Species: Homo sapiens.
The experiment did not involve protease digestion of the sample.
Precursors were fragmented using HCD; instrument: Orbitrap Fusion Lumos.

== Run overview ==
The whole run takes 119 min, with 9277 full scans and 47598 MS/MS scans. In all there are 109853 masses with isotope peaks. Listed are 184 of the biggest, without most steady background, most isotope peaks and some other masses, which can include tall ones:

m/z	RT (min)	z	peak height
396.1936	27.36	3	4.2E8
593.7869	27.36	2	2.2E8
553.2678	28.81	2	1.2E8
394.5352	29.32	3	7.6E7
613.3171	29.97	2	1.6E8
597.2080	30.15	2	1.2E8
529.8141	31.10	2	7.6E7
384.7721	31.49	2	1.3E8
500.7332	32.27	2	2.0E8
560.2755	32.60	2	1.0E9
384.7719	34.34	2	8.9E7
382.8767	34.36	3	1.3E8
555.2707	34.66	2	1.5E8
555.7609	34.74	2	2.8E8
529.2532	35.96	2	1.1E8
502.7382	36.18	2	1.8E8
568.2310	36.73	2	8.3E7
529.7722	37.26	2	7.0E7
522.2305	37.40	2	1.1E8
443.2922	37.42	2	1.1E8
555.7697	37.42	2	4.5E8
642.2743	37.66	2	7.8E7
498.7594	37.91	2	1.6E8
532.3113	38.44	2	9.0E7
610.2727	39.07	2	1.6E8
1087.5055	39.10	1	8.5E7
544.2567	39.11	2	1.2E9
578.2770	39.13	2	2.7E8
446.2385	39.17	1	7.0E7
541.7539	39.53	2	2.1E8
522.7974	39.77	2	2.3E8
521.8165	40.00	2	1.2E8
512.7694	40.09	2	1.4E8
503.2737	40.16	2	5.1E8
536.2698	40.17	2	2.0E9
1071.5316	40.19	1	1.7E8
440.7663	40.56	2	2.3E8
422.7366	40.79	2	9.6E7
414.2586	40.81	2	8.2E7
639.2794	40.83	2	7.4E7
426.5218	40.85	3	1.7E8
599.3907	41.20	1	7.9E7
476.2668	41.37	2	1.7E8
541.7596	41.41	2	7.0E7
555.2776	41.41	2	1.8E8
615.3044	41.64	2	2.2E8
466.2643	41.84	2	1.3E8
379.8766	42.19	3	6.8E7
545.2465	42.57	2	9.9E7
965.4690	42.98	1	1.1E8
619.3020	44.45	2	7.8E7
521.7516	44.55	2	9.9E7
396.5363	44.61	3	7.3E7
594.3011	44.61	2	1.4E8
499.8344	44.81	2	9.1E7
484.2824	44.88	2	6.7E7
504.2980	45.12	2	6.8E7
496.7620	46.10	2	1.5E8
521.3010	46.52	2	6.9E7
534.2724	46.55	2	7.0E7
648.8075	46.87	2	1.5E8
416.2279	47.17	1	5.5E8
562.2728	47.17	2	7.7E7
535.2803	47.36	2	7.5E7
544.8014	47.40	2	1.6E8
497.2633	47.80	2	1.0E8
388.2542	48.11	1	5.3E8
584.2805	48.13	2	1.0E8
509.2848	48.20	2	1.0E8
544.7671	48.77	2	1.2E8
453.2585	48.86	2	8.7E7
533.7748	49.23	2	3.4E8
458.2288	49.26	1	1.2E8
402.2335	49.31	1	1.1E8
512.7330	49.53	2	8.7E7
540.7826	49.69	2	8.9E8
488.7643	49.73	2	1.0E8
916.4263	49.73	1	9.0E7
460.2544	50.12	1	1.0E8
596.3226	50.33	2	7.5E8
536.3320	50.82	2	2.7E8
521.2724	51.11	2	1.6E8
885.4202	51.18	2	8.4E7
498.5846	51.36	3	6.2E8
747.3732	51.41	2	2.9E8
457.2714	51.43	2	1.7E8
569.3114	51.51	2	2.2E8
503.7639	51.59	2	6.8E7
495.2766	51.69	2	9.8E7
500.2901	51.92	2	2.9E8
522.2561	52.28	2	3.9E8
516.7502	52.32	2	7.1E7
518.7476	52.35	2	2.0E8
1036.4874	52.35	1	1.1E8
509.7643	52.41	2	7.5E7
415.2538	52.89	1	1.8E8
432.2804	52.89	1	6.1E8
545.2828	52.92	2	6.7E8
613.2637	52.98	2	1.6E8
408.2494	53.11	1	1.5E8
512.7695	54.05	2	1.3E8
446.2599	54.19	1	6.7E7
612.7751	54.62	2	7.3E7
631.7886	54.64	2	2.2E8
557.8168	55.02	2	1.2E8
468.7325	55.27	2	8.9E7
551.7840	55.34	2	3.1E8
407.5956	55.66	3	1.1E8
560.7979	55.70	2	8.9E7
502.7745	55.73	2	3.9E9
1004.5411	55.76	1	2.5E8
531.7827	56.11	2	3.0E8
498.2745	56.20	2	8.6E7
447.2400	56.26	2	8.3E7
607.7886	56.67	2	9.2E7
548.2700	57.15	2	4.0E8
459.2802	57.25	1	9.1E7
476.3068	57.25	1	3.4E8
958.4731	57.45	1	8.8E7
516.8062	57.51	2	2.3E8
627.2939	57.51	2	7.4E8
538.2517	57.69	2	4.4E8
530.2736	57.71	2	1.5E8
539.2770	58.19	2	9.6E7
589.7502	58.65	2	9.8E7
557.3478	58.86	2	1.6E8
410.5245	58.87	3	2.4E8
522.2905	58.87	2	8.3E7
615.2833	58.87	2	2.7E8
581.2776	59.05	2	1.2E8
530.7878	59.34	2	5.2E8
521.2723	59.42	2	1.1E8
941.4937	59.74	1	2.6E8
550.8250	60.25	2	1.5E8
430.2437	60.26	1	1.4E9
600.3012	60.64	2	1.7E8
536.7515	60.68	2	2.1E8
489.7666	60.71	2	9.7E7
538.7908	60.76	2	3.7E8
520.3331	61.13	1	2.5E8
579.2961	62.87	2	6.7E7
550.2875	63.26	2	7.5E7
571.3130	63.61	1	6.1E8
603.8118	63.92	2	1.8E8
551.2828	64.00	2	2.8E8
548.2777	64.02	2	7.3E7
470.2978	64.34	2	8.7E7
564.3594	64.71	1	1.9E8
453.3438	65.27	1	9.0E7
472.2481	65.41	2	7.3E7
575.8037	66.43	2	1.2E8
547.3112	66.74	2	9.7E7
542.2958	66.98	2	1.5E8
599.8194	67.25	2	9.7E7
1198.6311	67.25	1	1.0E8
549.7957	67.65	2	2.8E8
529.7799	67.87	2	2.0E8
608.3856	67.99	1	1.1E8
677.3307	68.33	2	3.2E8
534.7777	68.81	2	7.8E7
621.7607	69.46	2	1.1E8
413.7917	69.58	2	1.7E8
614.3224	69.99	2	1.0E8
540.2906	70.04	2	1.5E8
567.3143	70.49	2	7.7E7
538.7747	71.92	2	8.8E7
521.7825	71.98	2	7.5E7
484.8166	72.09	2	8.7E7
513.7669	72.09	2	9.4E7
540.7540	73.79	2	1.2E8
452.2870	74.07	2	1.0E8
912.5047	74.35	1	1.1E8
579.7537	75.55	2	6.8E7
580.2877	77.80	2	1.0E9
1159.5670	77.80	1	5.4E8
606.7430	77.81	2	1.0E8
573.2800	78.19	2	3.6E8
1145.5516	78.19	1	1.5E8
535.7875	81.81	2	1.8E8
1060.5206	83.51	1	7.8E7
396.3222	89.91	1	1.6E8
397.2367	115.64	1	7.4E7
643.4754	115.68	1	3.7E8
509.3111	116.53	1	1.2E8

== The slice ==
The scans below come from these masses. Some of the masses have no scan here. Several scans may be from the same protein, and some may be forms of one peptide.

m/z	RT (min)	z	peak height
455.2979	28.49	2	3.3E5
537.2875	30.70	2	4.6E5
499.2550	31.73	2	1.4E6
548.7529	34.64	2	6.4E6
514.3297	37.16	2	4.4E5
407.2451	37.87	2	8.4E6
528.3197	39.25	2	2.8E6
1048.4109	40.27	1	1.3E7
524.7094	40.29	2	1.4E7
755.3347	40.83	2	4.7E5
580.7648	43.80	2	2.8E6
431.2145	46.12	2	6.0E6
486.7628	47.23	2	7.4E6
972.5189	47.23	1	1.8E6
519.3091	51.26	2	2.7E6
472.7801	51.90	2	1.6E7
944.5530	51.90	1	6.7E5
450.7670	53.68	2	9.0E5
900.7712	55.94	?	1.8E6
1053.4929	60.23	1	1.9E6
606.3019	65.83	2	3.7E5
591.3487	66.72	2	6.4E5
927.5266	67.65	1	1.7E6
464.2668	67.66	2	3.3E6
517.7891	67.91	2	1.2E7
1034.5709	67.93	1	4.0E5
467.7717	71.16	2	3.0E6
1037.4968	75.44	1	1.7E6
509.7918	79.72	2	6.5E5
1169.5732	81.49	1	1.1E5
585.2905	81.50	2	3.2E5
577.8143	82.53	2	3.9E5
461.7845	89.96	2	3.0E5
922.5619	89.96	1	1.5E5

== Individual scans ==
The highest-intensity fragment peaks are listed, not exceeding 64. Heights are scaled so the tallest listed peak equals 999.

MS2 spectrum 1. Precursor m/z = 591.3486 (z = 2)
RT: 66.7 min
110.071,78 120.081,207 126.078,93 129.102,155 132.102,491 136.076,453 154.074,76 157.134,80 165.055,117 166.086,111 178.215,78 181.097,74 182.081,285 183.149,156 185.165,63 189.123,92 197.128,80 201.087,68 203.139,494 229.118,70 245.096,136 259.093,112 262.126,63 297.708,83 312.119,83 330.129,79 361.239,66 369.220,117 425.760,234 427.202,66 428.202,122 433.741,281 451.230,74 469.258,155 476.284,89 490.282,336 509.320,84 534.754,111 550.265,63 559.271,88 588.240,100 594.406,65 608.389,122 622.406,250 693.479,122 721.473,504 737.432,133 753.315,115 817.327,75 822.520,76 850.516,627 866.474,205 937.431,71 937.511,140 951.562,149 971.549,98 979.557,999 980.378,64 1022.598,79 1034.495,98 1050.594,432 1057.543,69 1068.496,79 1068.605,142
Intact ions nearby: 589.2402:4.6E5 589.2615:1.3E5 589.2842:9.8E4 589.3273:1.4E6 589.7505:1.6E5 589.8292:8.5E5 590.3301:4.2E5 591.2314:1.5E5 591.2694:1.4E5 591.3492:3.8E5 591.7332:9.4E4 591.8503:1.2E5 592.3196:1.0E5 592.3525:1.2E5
Fragment matches: y1 (132.102); y2 (203.139); y9 (971.549); y10 (1068.605); b5 (509.320); b6 (622.406); b7 (721.473); b7++ (361.239); b8 (850.516); b8++ (425.760); b9 (979.557); b9++ (490.282); b10 (1050.594); a2 (183.149); a6 (594.406); a7 (693.479); a8 (822.520); a9 (951.562); a10 (1022.598); internal-EA (201.087); internal-VE (229.118); internal-EE (259.093); internal-EEA-H2O (312.119); internal-EEA (330.129); internal-PARALV (608.389)
Top candidate: LPARALVEEAL (near certain)
Protein: MYG1 exonuclease (MYG1, Q9HB07)

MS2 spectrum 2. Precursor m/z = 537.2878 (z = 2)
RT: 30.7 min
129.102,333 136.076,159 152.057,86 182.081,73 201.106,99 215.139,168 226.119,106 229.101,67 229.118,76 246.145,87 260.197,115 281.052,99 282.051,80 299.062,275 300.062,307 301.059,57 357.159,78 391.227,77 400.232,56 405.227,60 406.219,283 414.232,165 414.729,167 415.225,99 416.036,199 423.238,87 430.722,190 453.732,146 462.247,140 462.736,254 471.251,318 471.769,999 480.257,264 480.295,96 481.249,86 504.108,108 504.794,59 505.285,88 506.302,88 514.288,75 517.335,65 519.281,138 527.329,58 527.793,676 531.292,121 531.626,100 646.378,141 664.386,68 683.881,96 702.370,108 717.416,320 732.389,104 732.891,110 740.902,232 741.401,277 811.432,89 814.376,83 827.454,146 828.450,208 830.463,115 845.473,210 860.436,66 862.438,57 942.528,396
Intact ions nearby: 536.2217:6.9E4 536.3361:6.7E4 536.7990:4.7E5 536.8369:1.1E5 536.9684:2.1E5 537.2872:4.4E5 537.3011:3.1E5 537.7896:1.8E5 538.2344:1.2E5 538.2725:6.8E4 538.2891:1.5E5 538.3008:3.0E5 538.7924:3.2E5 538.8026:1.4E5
Fragment matches: y2 (260.197); y4 (517.335); y5 (646.378); y6 (717.416); y7 (845.473); y7++ (423.238); y8 (942.528); y8++ (471.769); b2 (229.101); b3 (357.159); b7 (814.376); y7-NH3 (828.450); y7-H2O++ (414.232); y7-NH3++ (414.729); b8-H2O++ (462.736); a2 (201.106)
Top candidate: MPQAEKEKL (near certain)
Protein: Peroxisome proliferator-activated receptor gamma (PPARG, P37231)
Apparently also in the isolation window: ELKRHYNL/2 at m/z 536.80, with y2 (246.145); b4 (527.329); b5 (664.386); y5 (702.370); b6 (827.454); y6 (830.463)

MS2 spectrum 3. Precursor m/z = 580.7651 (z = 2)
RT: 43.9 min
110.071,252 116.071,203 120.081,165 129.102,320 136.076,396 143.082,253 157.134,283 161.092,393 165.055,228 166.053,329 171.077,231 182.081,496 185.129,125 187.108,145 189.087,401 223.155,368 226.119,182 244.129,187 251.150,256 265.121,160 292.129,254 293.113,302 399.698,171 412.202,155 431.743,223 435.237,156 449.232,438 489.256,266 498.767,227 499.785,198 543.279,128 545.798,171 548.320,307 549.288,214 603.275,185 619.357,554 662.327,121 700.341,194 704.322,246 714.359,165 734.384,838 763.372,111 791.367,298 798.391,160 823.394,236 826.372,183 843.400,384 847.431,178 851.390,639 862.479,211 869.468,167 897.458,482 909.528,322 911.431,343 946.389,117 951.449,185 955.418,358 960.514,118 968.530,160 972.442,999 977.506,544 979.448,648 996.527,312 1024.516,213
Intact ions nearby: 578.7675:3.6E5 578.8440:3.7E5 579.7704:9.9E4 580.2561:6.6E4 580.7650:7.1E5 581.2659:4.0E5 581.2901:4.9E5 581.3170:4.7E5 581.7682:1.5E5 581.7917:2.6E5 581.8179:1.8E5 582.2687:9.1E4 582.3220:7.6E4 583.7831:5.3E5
Fragment matches: y1 (182.081); y5 (714.359); y6 (843.400); y7 (972.442); b2 (189.087); b5 (603.275); b6 (704.322); b7 (851.390); b8 (979.448); y2-H2O (292.129); y2-NH3 (293.113); y6-NH3 (826.372); y7-NH3 (955.418); b2-H2O (171.077); a2 (161.092); a7 (823.394); a8 (951.449); Imm-F (120.081); Imm-Y (136.076)
Top candidate: STEERTFQY (near certain)
Protein: Peroxisomal carnitine O-octanoyltransferase (CROT, Q9UKG9)
Apparently also in the isolation window: ALDKDAPLRY/2 at m/z 581.32, with b2 (185.129); b5 (543.279); y4 (548.320); y5 (619.357); y6 (734.384); y7 (862.479); y8 (977.506)

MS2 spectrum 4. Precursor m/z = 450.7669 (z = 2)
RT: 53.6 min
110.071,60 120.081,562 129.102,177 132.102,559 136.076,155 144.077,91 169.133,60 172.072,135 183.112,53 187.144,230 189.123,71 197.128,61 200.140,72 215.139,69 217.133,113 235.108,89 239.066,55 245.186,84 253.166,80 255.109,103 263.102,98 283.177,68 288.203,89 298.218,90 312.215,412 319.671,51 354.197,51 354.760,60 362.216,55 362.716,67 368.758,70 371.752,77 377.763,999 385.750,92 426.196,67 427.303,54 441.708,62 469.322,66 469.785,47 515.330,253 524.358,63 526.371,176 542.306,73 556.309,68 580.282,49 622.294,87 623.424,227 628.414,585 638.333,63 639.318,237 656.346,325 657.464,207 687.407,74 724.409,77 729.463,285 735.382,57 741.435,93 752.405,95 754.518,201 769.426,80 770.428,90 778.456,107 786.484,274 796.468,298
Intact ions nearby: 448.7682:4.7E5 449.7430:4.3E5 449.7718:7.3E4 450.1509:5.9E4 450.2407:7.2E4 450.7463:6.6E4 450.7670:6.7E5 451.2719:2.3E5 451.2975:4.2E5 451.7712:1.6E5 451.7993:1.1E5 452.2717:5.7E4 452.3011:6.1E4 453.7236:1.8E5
Fragment matches: y1 (132.102); y2 (245.186); y4 (515.330); y5 (628.414); y6 (729.463); y7 (786.484); b2 (172.072); b5 (542.306); b6 (656.346); b7 (769.426); b3-H2O (255.109); b6-H2O (638.333); b6-NH3 (639.318); b6-H2O++ (319.671); b7-NH3 (752.405); a2 (144.077); a7 (741.435)
Top candidate: NGTIRNIL (near certain)
Protein: Isocitrate dehydrogenase [NADP], mitochondrial (IDH2, P48735) (or a close relative)

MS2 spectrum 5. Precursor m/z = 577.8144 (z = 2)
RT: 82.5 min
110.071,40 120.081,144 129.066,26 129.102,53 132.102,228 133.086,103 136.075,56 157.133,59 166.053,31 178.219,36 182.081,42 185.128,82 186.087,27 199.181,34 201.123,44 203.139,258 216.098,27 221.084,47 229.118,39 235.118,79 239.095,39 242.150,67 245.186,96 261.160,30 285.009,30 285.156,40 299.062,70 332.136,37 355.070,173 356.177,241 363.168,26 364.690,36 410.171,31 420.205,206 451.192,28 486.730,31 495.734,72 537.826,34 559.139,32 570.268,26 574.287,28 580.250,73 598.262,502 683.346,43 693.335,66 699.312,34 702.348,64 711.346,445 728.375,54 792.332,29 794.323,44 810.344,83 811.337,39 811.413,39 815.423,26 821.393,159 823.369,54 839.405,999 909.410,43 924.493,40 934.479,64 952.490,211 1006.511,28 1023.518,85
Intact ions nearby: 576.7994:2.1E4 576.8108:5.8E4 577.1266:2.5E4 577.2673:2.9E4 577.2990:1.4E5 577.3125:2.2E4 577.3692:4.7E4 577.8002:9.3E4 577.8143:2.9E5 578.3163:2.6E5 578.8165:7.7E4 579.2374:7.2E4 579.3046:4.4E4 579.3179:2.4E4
Fragment matches: y1 (132.102); y2 (203.139); b2 (235.118); b4 (451.192); b5 (598.262); b6 (711.346); b6++ (356.177); b7 (839.405); b7++ (420.205); b8 (952.490); b9 (1023.518); y2-H2O (185.128); b3-H2O (332.136); b5-H2O (580.250); b6-H2O (693.335); b7-H2O (821.393); b8-H2O (934.479); a5 (570.268); a7 (811.413); a8 (924.493); internal-IQ (242.150); internal-FI (261.160); internal-PDTFI (574.287); internal-PDTFIQ (702.348); Imm-H (110.071); Imm-F (120.081)
Top candidate: HPDTFIQLAL (near certain)
Protein: Peroxisomal carnitine O-octanoyltransferase (CROT, Q9UKG9)

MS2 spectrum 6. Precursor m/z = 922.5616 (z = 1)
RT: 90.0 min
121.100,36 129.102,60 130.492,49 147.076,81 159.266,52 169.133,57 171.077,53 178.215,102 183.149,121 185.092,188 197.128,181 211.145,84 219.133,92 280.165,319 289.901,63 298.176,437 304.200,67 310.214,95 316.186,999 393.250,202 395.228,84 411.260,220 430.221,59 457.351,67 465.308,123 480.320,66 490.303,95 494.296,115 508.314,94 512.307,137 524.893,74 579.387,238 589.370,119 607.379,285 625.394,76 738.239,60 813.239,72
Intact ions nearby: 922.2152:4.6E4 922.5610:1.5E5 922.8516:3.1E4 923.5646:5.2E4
Fragment matches: y2 (219.133); y3 (316.186); y5 (512.307); y6 (625.394); b2 (211.145); b3 (298.176); b4 (411.260); b5 (508.314); b6 (607.379); y5-H2O (494.296); b4-H2O (393.250); b5-H2O (490.303); b6-H2O (589.370); a2 (183.149); a5 (480.320); a6 (579.387); internal-PV-CO (169.133); internal-PS (185.092); internal-PV (197.128); internal-LPV (310.214); internal-PSLP (395.228)
Top candidate: LPSLPVPSL (near certain)
Protein: Peroxisomal carnitine O-octanoyltransferase (CROT, Q9UKG9)

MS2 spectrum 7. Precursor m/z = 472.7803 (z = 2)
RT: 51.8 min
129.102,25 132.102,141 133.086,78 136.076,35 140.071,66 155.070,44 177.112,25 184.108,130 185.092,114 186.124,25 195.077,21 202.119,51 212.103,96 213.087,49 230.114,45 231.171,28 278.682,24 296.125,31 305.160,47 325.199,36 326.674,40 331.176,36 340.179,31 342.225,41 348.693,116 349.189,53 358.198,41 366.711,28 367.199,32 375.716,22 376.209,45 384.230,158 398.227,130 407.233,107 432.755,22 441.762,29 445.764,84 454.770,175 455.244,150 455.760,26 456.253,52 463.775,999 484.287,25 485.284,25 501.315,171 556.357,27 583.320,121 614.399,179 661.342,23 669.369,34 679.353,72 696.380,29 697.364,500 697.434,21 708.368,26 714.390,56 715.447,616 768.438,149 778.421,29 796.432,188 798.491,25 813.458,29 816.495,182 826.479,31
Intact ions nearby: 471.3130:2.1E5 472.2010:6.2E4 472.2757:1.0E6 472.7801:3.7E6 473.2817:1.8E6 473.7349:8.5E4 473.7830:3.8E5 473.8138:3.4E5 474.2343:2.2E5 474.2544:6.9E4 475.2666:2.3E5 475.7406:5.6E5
Fragment matches: y1 (132.102); y2 (231.171); y4 (501.315); y5 (614.399); y6 (715.447); y7 (816.495); b2 (230.114); b6 (714.390); b7 (813.458); b7++ (407.233); y4-NH3 (484.287); y6-H2O (697.434); y7-H2O (798.491); b2-H2O (212.103); b2-NH3 (213.087); b5-NH3 (583.320); b6-H2O (696.380); b6-NH3 (697.364); b6-H2O++ (348.693); b6-NH3++ (349.189); b7-NH3 (796.432); b7-H2O++ (398.227); a2 (202.119); precursor-H2O++ (463.775); internal-TLRN (485.284)
Top candidate: QTTLRNVL (near certain)
Protein: Stomatin (STOM, P27105) (or a close relative)

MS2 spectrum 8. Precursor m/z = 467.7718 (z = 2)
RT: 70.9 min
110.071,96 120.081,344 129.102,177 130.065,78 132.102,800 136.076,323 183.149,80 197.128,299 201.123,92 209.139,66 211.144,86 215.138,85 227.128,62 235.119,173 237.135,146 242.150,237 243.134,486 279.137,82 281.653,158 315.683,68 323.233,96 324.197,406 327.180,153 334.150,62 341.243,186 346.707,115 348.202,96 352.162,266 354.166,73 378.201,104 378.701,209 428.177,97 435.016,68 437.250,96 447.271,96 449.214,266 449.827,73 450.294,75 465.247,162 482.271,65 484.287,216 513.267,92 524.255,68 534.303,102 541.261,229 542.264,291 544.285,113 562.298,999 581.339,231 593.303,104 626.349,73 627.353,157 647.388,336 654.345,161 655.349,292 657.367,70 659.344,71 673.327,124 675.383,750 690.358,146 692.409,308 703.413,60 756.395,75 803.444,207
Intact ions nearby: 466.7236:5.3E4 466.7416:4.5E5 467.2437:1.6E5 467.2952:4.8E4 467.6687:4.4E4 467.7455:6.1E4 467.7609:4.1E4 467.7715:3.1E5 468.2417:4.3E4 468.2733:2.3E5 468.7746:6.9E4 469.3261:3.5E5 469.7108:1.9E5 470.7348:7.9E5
Fragment matches: y1 (132.102); b2 (211.144); b3 (348.202); b4 (447.271); b5 (562.298); b5++ (281.653); b6 (675.383); b7 (803.444); y2-H2O (242.150); y2-NH3 (243.134); b5-H2O (544.285); b6-H2O (657.367); a2 (183.149); a5 (534.303); a6 (647.388); internal-HVD (352.162); internal-PHVD (449.214); internal-HVDI (465.247); internal-PHVDIQ (690.358); Imm-H (110.071)
Top candidate: LPHVDIQL (very likely)
Protein: Isocitrate dehydrogenase [NADP], mitochondrial (IDH2, P48735)

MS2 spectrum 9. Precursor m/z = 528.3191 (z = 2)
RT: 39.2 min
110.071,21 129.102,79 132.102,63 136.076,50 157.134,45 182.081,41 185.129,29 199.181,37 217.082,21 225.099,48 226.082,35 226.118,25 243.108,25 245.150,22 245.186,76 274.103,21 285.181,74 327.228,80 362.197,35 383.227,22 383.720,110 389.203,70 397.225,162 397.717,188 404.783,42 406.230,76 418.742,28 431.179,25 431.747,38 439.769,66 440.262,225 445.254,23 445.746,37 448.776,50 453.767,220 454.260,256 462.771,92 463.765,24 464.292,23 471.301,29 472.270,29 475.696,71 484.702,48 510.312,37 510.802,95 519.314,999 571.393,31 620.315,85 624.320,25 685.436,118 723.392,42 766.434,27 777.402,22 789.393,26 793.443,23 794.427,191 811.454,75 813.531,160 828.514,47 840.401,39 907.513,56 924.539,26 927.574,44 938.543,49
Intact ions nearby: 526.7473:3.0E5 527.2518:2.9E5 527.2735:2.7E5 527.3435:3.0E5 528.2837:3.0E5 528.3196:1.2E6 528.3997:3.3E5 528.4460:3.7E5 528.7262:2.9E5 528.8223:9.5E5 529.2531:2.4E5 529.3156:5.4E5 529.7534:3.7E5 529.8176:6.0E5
Fragment matches: y1 (132.102); y2 (245.186); y5 (571.393); y6 (685.436); y7 (813.531); y8 (927.574); y8++ (464.292); b2 (243.108); b7 (811.454); b7++ (406.230); b8 (924.539); b8++ (462.771); b2-H2O (225.099); b2-NH3 (226.082); b5-NH3 (624.320); b6-NH3 (723.392); b6-NH3++ (362.197); b7-H2O (793.443); b7-NH3 (794.427); b7-H2O++ (397.225); b7-NH3++ (397.717); b8-NH3 (907.513); b8-H2O++ (453.767); b8-NH3++ (454.260); precursor-H2O++ (519.314); internal-AI-CO (157.134); internal-AI (185.129)
Top candidate: QNKNRVAIL (near certain)
Protein: SOSS complex subunit C (INIP, Q9NRY2)

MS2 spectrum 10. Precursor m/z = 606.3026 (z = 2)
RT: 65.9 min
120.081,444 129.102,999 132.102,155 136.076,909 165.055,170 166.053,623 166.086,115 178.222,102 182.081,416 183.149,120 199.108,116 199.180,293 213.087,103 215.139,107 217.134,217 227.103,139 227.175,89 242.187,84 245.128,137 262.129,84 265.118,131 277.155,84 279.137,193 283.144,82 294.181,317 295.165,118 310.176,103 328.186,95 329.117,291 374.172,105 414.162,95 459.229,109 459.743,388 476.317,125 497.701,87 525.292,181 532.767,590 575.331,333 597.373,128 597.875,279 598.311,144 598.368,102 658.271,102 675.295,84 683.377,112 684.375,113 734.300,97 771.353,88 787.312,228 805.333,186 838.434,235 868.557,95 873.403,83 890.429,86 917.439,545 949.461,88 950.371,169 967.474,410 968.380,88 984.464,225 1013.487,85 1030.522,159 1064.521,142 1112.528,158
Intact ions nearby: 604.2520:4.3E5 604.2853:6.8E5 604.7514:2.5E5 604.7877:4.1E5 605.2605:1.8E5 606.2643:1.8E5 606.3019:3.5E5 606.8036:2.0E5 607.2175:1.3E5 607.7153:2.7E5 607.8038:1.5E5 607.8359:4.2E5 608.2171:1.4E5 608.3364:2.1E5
Fragment matches: y1 (166.086); y2 (294.181); y8 (838.434); y9 (967.474); y10 (1064.521); y10++ (532.767); b2 (245.128); b3 (374.172); b7 (734.300); b8 (805.333); y2-NH3 (277.155); y9-H2O (949.461); a2 (217.134); Imm-F (120.081)
Top candidate: FPESASDAIKF (near certain)
Protein: Nucleolar protein 14 (NOP14, P78316)

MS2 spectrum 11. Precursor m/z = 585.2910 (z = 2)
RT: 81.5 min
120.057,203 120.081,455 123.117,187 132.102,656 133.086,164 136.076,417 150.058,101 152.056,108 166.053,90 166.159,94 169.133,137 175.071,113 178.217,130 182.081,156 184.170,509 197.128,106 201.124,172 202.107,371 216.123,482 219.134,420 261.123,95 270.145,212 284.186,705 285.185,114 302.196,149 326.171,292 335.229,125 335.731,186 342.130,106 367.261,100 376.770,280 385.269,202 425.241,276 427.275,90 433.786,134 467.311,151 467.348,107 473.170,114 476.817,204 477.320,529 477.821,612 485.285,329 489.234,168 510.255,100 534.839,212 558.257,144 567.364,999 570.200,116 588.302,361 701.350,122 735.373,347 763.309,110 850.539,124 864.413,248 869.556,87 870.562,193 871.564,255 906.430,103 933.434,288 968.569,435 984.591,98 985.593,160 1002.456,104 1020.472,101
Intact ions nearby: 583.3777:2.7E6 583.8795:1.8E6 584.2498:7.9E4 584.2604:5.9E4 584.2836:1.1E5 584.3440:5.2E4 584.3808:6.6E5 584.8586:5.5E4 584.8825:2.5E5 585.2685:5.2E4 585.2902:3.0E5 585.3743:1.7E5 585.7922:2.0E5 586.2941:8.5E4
Fragment matches: y1 (132.102); y2 (219.134); b2 (261.123); b4 (489.234); b5 (588.302); b6 (735.373); b7 (864.413); y2-H2O (201.124); b8-H2O (933.434); b9-H2O (1020.472); internal-PVE (326.171); internal-PVEV (425.241); internal-PVEVFE (701.350); Imm-F (120.081); Imm-Y (136.076)
Top candidate: YPVEVFESSL (near certain)
Protein: Serine/threonine-protein kinase LMTK2 (LMTK2, Q8IWU2)

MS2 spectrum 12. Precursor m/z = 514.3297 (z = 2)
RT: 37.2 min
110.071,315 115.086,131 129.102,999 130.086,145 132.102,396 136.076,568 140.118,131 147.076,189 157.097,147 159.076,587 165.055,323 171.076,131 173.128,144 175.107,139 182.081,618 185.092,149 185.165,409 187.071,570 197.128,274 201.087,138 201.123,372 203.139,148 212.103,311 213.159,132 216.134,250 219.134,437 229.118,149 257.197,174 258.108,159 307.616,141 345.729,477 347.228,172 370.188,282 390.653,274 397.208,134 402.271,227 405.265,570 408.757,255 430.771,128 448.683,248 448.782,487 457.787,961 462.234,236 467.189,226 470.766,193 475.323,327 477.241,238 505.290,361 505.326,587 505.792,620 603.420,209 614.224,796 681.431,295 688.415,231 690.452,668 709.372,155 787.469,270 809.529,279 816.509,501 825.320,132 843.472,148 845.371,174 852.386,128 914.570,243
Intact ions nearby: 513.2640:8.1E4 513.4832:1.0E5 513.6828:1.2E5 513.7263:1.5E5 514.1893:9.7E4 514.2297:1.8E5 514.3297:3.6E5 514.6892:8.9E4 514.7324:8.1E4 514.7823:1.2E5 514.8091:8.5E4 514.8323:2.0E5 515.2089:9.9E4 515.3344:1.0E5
Fragment matches: y1 (132.102); y2 (219.134); y3 (347.228); y4 (475.323); y5 (603.420); y6 (690.452); y6++ (345.729); y7++ (402.271); b6 (681.431); b7 (809.529); b7++ (405.265); b8++ (448.782); y2-H2O (201.123); a2 (197.128); precursor-H2O++ (505.326)
Top candidate: (-17.03)-QLISKKKSL (near certain)
Protein: Mediator of RNA polymerase II transcription subunit 17 (MED17, Q9NVC6)

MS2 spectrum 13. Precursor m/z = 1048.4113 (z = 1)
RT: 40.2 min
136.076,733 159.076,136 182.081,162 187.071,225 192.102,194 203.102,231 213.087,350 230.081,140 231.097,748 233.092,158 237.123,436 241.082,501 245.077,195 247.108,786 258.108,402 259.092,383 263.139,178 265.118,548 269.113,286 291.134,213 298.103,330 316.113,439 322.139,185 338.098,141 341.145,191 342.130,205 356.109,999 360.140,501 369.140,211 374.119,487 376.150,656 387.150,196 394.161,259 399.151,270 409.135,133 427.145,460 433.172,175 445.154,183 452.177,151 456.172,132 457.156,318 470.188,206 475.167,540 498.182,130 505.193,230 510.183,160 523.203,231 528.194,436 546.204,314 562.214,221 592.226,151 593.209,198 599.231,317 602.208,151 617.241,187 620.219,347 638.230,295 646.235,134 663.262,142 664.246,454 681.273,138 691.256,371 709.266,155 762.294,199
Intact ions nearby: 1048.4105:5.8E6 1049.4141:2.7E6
Fragment matches: y1 (182.081); y2 (269.113); b2 (265.118); b3 (394.161); b4 (523.203); b5 (638.230); b6 (709.266); y3-H2O (322.139); b4-H2O (505.193); b5-H2O (620.219); b6-H2O (691.256); b7-H2O (762.294); a2 (237.123); a6 (681.273); internal-DAA (258.108); internal-EDA-H2O (298.103); internal-EDA (316.113); internal-TEE-H2O (342.130); internal-EED-H2O (356.109); internal-TEE (360.140); internal-EED (374.119); internal-EDAA (387.150); internal-EEDA (445.154); internal-TEED (475.167); Imm-Y (136.076)
Top candidate: YTEEDAASY (near certain)
Protein: cAMP-dependent protein kinase type I-alpha regulatory subunit (PRKAR1A, P10644)

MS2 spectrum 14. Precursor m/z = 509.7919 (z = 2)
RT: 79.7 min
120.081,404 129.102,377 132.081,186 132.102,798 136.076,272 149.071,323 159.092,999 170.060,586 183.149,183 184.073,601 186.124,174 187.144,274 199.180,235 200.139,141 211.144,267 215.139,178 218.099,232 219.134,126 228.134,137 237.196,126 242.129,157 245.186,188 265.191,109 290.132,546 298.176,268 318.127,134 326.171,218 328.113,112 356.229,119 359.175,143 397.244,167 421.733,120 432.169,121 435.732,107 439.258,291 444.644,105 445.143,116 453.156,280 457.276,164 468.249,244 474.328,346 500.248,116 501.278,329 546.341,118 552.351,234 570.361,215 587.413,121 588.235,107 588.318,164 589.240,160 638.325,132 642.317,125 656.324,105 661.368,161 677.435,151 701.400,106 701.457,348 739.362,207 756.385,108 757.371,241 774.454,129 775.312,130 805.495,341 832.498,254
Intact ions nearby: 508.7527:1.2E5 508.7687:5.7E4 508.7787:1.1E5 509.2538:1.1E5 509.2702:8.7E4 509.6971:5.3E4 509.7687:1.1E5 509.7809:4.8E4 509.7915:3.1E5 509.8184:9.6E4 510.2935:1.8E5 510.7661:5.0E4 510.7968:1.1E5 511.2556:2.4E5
Fragment matches: y1 (132.102); y2 (245.186); y4 (474.328); y5 (587.413); y6 (701.457); y7 (832.498); b2 (318.127); b3 (432.169); b5-NH3 (656.324); b6-H2O (756.385); b6-NH3 (757.371); b7-NH3++ (435.732); a2 (290.132); precursor-NH3++ (501.278); internal-NIK (356.229); internal-MNI (359.175); internal-NIKT (457.276); Imm-W (159.092)
Top candidate: WMNIKTIL (near certain)
Protein: UDP-glucuronosyltransferase 2B4 (UGT2B4, P06133) (or a close relative)

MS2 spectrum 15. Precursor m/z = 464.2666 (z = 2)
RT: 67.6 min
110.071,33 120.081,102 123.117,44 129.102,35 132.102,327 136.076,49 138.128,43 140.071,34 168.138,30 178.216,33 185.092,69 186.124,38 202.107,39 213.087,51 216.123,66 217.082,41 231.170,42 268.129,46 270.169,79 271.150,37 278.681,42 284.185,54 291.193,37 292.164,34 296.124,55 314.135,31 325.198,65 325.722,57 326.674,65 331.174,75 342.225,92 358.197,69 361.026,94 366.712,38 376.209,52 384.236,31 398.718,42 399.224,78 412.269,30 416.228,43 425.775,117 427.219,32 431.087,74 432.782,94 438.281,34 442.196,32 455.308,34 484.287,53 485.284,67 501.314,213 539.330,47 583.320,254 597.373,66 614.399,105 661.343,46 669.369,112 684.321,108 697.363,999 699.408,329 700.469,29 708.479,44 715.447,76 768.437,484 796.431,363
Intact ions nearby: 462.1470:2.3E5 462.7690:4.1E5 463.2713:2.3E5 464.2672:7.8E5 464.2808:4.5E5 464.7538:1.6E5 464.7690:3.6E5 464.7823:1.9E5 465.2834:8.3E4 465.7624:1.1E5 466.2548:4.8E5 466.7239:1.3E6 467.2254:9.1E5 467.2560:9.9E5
Relative to scan 7, this peptide measures about 17.03 Da lighter. The peaks in common include that scan's y1, y2, y4, y5 and y6. Shifted by that mass, divided by the ion's charge: scan 7's b2 to 213.087, b6 to 697.363, b7 to 796.431, b7++ to 398.718.
Fragment matches: y1 (132.102); y2 (231.170); y4 (501.314); y5 (614.399); y6 (715.447); b2 (213.087); b3 (314.135); b4 (427.219); b5 (583.320); b5++ (292.164); b6 (697.363); b7 (796.431); b7++ (398.718); y4-NH3 (484.287); y5-NH3 (597.373); b3-H2O (296.124); a2 (185.092); a4 (399.224); a6 (669.369); a7 (768.437); internal-RN (271.150); internal-LRN (384.236); internal-TLRN (485.284)
Top candidate: (-17.03)-QTTLRNVL (near certain)
Protein: Stomatin (STOM, P27105) (or a close relative)

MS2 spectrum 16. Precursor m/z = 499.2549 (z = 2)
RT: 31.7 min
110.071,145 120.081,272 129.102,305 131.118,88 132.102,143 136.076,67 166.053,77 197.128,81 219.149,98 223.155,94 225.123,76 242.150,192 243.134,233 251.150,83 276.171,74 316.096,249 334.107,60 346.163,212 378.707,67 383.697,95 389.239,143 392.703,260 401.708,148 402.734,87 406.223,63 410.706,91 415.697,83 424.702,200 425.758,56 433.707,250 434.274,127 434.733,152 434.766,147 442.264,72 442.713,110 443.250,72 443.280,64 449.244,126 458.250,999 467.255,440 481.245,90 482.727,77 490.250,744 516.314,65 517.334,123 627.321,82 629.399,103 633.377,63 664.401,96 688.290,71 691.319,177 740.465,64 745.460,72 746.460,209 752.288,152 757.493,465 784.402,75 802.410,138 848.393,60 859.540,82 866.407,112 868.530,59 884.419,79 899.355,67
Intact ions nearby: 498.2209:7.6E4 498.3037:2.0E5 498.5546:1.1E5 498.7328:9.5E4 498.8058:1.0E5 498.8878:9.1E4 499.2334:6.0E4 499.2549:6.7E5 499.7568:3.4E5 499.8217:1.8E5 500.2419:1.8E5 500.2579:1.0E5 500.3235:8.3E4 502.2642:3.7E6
Fragment matches: y1 (132.102); y3 (389.239); y4 (517.334); y5 (664.401); y6++ (406.223); y7++ (434.733); b3 (334.107); b7 (866.407); b7++ (433.707); y2-H2O (243.134); y7-CH4SO++ (402.734); b3-H2O (316.096); b7-CH4SO (802.410); b7-H2O (848.393); b7-H2O++ (424.702); precursor-CH4SO++ (467.255); precursor-H2O++ (490.250); Imm-F (120.081)
Top candidate: EGM(+15.99)FKKEL (near certain)
Protein: ER membrane protein complex subunit 3 (EMC3, Q9P0I2)

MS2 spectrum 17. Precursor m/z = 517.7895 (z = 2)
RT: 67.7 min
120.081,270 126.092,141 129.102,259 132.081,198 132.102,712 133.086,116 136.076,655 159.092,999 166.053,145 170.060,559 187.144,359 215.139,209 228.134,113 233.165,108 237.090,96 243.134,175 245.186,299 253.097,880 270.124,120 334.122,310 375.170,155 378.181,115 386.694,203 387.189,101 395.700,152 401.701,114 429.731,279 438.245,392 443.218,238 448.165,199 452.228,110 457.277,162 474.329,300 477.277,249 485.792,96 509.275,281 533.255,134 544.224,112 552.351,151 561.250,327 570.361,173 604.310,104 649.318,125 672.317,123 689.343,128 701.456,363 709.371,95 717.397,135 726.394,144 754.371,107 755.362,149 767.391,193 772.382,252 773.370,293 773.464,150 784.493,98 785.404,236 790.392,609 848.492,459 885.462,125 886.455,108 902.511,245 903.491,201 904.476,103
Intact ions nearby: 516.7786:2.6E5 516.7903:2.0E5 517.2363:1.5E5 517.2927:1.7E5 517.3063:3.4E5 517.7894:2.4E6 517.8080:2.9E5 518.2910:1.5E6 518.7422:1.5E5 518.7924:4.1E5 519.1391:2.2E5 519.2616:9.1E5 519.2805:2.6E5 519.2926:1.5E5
Against scan 14, this peptide measures about 16.00 Da heavier. Shared peaks include that scan's y1, y2, y4 and y6. Moved by the same mass: that scan's b2 to 334.122, b3 to 448.165, y7 to 848.492.
Fragment matches: y1 (132.102); y2 (245.186); y4 (474.329); y6 (701.456); y7 (848.492); b2 (334.122); b3 (448.165); b4 (561.250); b5 (689.343); b6 (790.392); b6++ (395.700); y7-CH4SO (784.493); b2-CH4SO (270.124); b4-NH3 (544.224); b5-NH3 (672.317); b6-CH4SO (726.394); b6-H2O (772.382); b6-NH3 (773.370); b6-H2O++ (386.694); b6-NH3++ (387.189); b7-H2O (885.462); b7-NH3 (886.455); a4 (533.255); precursor-CH4SO++ (485.792); precursor-NH3++ (509.275); internal-TI-CO (187.144); internal-TI (215.139); internal-NI (228.134); internal-M(+15.99)NI (375.170); internal-NIKT (457.277); Imm-W (159.092)
Top candidate: WM(+15.99)NIKTIL (near certain)
Protein: UDP-glucuronosyltransferase 2B4 (UGT2B4, P06133) (or a close relative)

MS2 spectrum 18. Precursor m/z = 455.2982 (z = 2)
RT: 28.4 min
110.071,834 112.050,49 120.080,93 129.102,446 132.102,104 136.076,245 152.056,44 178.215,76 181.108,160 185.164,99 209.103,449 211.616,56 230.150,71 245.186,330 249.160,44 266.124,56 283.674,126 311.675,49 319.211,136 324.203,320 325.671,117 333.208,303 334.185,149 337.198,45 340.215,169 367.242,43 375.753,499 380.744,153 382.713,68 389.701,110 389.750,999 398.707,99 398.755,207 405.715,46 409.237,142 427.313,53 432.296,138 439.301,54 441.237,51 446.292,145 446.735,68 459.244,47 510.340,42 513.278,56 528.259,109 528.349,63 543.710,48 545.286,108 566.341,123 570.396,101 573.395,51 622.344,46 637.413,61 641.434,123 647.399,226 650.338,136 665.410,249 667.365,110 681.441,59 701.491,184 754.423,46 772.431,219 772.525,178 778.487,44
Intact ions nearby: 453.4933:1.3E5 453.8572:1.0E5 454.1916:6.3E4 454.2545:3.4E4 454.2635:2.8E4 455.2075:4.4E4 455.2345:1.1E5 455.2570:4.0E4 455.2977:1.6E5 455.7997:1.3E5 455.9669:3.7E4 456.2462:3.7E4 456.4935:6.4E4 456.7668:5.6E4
Fragment matches: y1 (132.102); y2 (245.186); y5 (573.395); y6 (701.491); y7 (772.525); b2 (209.103); b3 (337.198); b5 (566.341); b5++ (283.674); b6 (665.410); b6++ (333.208); b7 (778.487); b7++ (389.750); b6-H2O (647.399); b6-H2O++ (324.203); b7-H2O++ (380.744); a2 (181.108); a6 (637.413); precursor-H2O++ (446.292); internal-KT (230.150); Imm-H (110.071)
Top candidate: HAKTKVLL (near certain)
Protein: Spermatogenesis-associated protein 24 (SPATA24, Q86W54)

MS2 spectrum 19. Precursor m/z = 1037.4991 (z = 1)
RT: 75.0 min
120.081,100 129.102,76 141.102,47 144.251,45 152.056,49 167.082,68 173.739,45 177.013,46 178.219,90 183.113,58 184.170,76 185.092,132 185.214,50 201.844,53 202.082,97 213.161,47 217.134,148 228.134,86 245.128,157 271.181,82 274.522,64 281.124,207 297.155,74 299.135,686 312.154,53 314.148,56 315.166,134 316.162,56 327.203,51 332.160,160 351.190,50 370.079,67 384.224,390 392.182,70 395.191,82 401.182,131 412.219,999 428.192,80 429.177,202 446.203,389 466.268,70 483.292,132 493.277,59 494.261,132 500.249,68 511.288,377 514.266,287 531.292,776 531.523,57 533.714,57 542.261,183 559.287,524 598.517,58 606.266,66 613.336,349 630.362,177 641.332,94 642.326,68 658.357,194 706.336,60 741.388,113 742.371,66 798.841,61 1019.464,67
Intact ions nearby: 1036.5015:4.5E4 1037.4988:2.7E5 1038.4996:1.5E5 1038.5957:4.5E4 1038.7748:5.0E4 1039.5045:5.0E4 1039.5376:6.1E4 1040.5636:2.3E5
Fragment matches: y6 (706.336); b2 (245.128); b3 (332.160); b4 (446.203); b5 (559.287); b6 (658.357); b4-H2O (428.192); b4-NH3 (429.177); b5-NH3 (542.261); b6-NH3 (641.332); b7-H2O (741.388); b7-NH3 (742.371); a2 (217.134); a5 (531.292); a6 (630.362); internal-PSN-H2O (281.124); internal-SNL-H2O (297.155); internal-PSN (299.135); internal-SNL (315.166); internal-NLV (327.203); internal-PSNL (412.219); internal-PSNLV (511.288); Imm-F (120.081)
Top candidate: FPSNLVTEM (near certain)
Protein: Solute carrier family 38 member 10 (SLC38A10, Q9HBR0)

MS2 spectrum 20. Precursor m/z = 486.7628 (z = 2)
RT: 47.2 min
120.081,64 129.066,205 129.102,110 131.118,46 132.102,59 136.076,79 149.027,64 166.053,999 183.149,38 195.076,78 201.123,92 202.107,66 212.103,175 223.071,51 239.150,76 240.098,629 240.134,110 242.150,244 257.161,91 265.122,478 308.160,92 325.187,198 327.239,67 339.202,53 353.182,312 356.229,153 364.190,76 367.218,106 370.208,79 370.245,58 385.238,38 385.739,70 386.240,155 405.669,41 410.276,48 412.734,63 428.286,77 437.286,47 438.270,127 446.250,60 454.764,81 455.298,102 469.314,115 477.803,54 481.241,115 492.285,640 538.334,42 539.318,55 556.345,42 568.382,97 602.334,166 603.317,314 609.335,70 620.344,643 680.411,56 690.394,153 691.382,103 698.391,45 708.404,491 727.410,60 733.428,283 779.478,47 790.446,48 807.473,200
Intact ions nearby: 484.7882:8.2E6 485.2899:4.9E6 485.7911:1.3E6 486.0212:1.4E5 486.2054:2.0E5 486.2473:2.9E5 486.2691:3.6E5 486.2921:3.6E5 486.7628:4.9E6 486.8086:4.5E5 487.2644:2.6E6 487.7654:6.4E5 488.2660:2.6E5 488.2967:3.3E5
Fragment matches: y1 (166.053); y2 (265.122); y3 (364.190); y4 (492.285); y5 (620.344); y6 (733.428); y6++ (367.218); b2 (240.098); b3 (353.182); b4 (481.241); b5 (609.335); b6 (708.404); b7 (807.473); y2-CH4SO (201.123); y4-CH4SO (428.286); y5-CH4SO (556.345); y5-NH3 (603.317); b2-NH3 (223.071); b6-H2O (690.394); b6-NH3 (691.382); b7-NH3 (790.446); a2 (212.103); a3 (325.187); a6 (680.411); a7 (779.478); precursor-CH4SO++ (454.764); internal-QI (242.150); internal-QK (257.161); internal-KVV (327.239); internal-QKV (356.229); internal-QIQ (370.208); internal-IQK (370.245); internal-QKVV (455.298); internal-IQKV (469.314)
Top candidate: (-17.03)-QQIQKVVM(+15.99) (near certain)
Protein: Eukaryotic initiation factor 4A-I (EIF4A1, P60842)

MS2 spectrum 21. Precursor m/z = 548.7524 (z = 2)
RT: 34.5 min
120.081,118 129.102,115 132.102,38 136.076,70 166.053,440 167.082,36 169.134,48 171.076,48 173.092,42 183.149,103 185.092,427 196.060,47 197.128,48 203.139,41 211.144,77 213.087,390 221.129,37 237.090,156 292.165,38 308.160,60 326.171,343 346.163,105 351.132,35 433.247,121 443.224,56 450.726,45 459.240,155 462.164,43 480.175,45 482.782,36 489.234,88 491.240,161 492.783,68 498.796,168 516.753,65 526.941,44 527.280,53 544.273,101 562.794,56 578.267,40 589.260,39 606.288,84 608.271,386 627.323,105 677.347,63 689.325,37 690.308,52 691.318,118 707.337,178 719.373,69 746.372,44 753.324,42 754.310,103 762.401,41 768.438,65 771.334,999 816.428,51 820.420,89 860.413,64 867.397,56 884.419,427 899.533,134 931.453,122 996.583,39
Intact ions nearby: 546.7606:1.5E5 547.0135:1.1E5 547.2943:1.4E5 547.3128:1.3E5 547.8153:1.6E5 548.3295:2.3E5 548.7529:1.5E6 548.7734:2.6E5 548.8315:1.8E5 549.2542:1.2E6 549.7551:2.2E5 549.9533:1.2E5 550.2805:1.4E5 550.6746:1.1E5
Fragment matches: y1 (166.053); y2 (237.090); y3 (351.132); y4 (480.175); y5 (608.271); y6 (771.334); y7 (884.419); y8++ (491.240); b2 (213.087); b3 (326.171); b4 (489.234); b6 (746.372); b7 (860.413); b8 (931.453); y2-CH4SO (173.092); y4-H2O (462.164); y5-CH4SO (544.273); y6-CH4SO (707.337); y6-H2O (753.324); y6-NH3 (754.310); y7-CH4SO (820.420); y7-NH3 (867.397); y8-CH4SO++ (459.240); b3-H2O (308.160); a2 (185.092); precursor-CH4SO++ (516.753); internal-PL-CO (183.149); internal-PL (211.144); internal-YK (292.165); internal-KENA (443.224); Imm-Y (136.076)
Top candidate: DPLYKENAM(+15.99) (near certain)
Protein: UDP-glucuronosyltransferase 2B4 (UGT2B4, P06133)

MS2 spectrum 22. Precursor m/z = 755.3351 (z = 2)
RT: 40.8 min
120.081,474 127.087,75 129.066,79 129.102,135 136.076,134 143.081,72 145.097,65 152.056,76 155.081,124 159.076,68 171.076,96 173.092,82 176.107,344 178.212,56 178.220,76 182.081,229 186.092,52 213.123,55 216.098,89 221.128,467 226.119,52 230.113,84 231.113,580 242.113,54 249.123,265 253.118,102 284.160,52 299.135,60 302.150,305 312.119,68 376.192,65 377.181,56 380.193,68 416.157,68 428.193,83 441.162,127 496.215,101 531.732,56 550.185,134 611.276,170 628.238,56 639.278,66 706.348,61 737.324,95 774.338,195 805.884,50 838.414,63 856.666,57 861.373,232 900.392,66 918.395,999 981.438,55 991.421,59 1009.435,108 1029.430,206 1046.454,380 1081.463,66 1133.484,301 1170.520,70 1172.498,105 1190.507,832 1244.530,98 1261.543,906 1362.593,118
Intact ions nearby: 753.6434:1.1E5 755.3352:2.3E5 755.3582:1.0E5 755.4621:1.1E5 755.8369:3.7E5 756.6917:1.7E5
Fragment matches: y1 (182.081); y2 (253.118); y5 (611.276); y6 (774.338); y7 (861.373); y8 (918.395); y9 (1046.454); y10 (1133.484); y11 (1190.507); y12 (1261.543); y13 (1362.593); b2 (249.123); b4 (377.181); b11 (1170.520); y8-H2O (900.392); y9-NH3 (1029.430); y11-H2O (1172.498); b2-H2O (231.113); b3-H2O (302.150); a2 (221.128); internal-AG (129.066); internal-TA-CO (145.097); internal-TA-H2O (155.081); internal-SA (159.076); internal-TA (173.092); internal-SQ (216.098); internal-TAG (230.113); Imm-F (120.081); Imm-Y (136.076)
Top candidate: FTAGSQGSYRDSAY (near certain)
Protein: Serine/threonine-protein kinase LMTK2 (LMTK2, Q8IWU2)

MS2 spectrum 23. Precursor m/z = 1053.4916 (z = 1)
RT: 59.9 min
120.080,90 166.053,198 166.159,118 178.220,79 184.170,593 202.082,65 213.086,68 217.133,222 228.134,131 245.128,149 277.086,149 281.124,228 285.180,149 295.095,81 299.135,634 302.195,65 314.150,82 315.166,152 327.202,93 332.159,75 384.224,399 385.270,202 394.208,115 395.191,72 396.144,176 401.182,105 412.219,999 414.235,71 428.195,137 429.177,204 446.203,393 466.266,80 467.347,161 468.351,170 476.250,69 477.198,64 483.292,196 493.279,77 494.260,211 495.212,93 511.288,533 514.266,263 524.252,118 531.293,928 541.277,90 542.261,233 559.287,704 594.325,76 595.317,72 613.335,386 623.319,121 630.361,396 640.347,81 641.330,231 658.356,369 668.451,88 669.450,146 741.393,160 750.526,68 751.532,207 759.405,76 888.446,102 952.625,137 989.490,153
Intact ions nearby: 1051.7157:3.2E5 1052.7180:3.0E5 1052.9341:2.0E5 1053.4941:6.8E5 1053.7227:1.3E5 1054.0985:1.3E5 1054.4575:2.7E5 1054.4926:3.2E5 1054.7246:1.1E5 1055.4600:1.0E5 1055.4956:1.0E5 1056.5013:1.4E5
Compared with scan 19, the neutral mass is about 15.99 Da heavier. The peaks in common include that scan's b2, b3, b4, b5 and b6.
Fragment matches: y1 (166.053); y2 (295.095); y3 (396.144); y4 (495.212); b2 (245.128); b3 (332.159); b4 (446.203); b5 (559.287); b6 (658.356); b7 (759.405); b8 (888.446); y2-H2O (277.086); y4-H2O (477.198); b4-H2O (428.195); b4-NH3 (429.177); b5-H2O (541.277); b5-NH3 (542.261); b6-H2O (640.347); b6-NH3 (641.330); b7-H2O (741.393); a2 (217.133); a5 (531.293); a6 (630.361); precursor-CH4SO (989.490); internal-PSN-H2O (281.124); internal-PSN (299.135); internal-SNL (315.166); internal-NLV (327.202); internal-PSNL (412.219); internal-SNLV (414.235); internal-PSNLV (511.288); Imm-F (120.080)
Top candidate: FPSNLVTEM(+15.99) (near certain)
Protein: Solute carrier family 38 member 10 (SLC38A10, Q9HBR0)

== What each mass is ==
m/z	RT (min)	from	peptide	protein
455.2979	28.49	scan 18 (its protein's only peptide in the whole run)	HAKTKVLL	SPATA24 (rests on one peptide)
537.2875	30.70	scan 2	MPQAEKEKL	PPARG
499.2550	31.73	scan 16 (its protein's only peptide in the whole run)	EGM(+15.99)FKKEL	EMC3 (rests on one peptide)
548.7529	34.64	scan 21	DPLYKENAM(+15.99)	UGT2B4
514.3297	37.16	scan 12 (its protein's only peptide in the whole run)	(-17.03)-QLISKKKSL	MED17 (rests on one peptide)
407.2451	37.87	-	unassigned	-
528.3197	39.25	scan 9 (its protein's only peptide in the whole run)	QNKNRVAIL	INIP (rests on one peptide)
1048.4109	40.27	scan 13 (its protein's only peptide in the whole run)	YTEEDAASY	PRKAR1A (rests on one peptide)
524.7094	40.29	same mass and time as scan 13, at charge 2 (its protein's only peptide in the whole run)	YTEEDAASY	PRKAR1A (rests on one peptide)
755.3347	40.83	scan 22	FTAGSQGSYRDSAY	LMTK2
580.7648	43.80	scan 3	STEERTFQY	CROT
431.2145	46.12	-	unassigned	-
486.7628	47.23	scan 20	(-17.03)-QQIQKVVM(+15.99)	EIF4A1
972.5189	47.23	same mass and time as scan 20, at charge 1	(-17.03)-QQIQKVVM(+15.99)	EIF4A1
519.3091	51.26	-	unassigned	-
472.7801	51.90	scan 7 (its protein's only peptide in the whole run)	QTTLRNVL	STOM (or a close relative) (rests on one peptide)
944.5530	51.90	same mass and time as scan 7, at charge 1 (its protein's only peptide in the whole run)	QTTLRNVL	STOM (or a close relative) (rests on one peptide)
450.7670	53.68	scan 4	NGTIRNIL	IDH2 (or a close relative)
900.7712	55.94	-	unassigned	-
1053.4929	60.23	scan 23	FPSNLVTEM(+15.99)	SLC38A10
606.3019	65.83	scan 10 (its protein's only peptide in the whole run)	FPESASDAIKF	NOP14 (rests on one peptide)
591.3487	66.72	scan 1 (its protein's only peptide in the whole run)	LPARALVEEAL	MYG1 (rests on one peptide)
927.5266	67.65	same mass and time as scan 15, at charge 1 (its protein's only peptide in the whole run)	(-17.03)-QTTLRNVL	STOM (or a close relative) (rests on one peptide)
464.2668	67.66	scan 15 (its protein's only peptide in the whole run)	(-17.03)-QTTLRNVL	STOM (or a close relative) (rests on one peptide)
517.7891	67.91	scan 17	WM(+15.99)NIKTIL	UGT2B4 (or a close relative)
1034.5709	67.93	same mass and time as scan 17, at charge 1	WM(+15.99)NIKTIL	UGT2B4 (or a close relative)
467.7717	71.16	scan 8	LPHVDIQL	IDH2
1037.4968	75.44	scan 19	FPSNLVTEM	SLC38A10
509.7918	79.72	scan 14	WMNIKTIL	UGT2B4 (or a close relative)
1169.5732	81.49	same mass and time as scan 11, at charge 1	YPVEVFESSL	LMTK2
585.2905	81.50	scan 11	YPVEVFESSL	LMTK2
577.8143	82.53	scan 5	HPDTFIQLAL	CROT
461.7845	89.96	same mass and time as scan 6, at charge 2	LPSLPVPSL	CROT
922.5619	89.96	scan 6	LPSLPVPSL	CROT

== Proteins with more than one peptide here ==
- Scans 3, 5 and 6: 3 peptides of Peroxisomal carnitine O-octanoyltransferase (CROT, Q9UKG9). These scans cover residues 8-16, 20-28 and 415-424 of its 612 residues.
- Scans 4 and 8: 2 peptides of Isocitrate dehydrogenase [NADP], mitochondrial (IDH2, P48735). These scans cover residues 72-79 and 136-143 of its 452 residues. 1 of the peptides could also come from a close relative.
- Scans 11 and 22: 2 peptides of Serine/threonine-protein kinase LMTK2 (LMTK2, Q8IWU2). These scans cover residues 505-514 and 1092-1105 of its 1503 residues.
- Scans 14, 17 and 21: 2 peptides of UDP-glucuronosyltransferase 2B4 (UGT2B4, P06133). These scans cover residues 36-43 and 435-443 of its 528 residues. 1 of the peptides could also come from a close relative.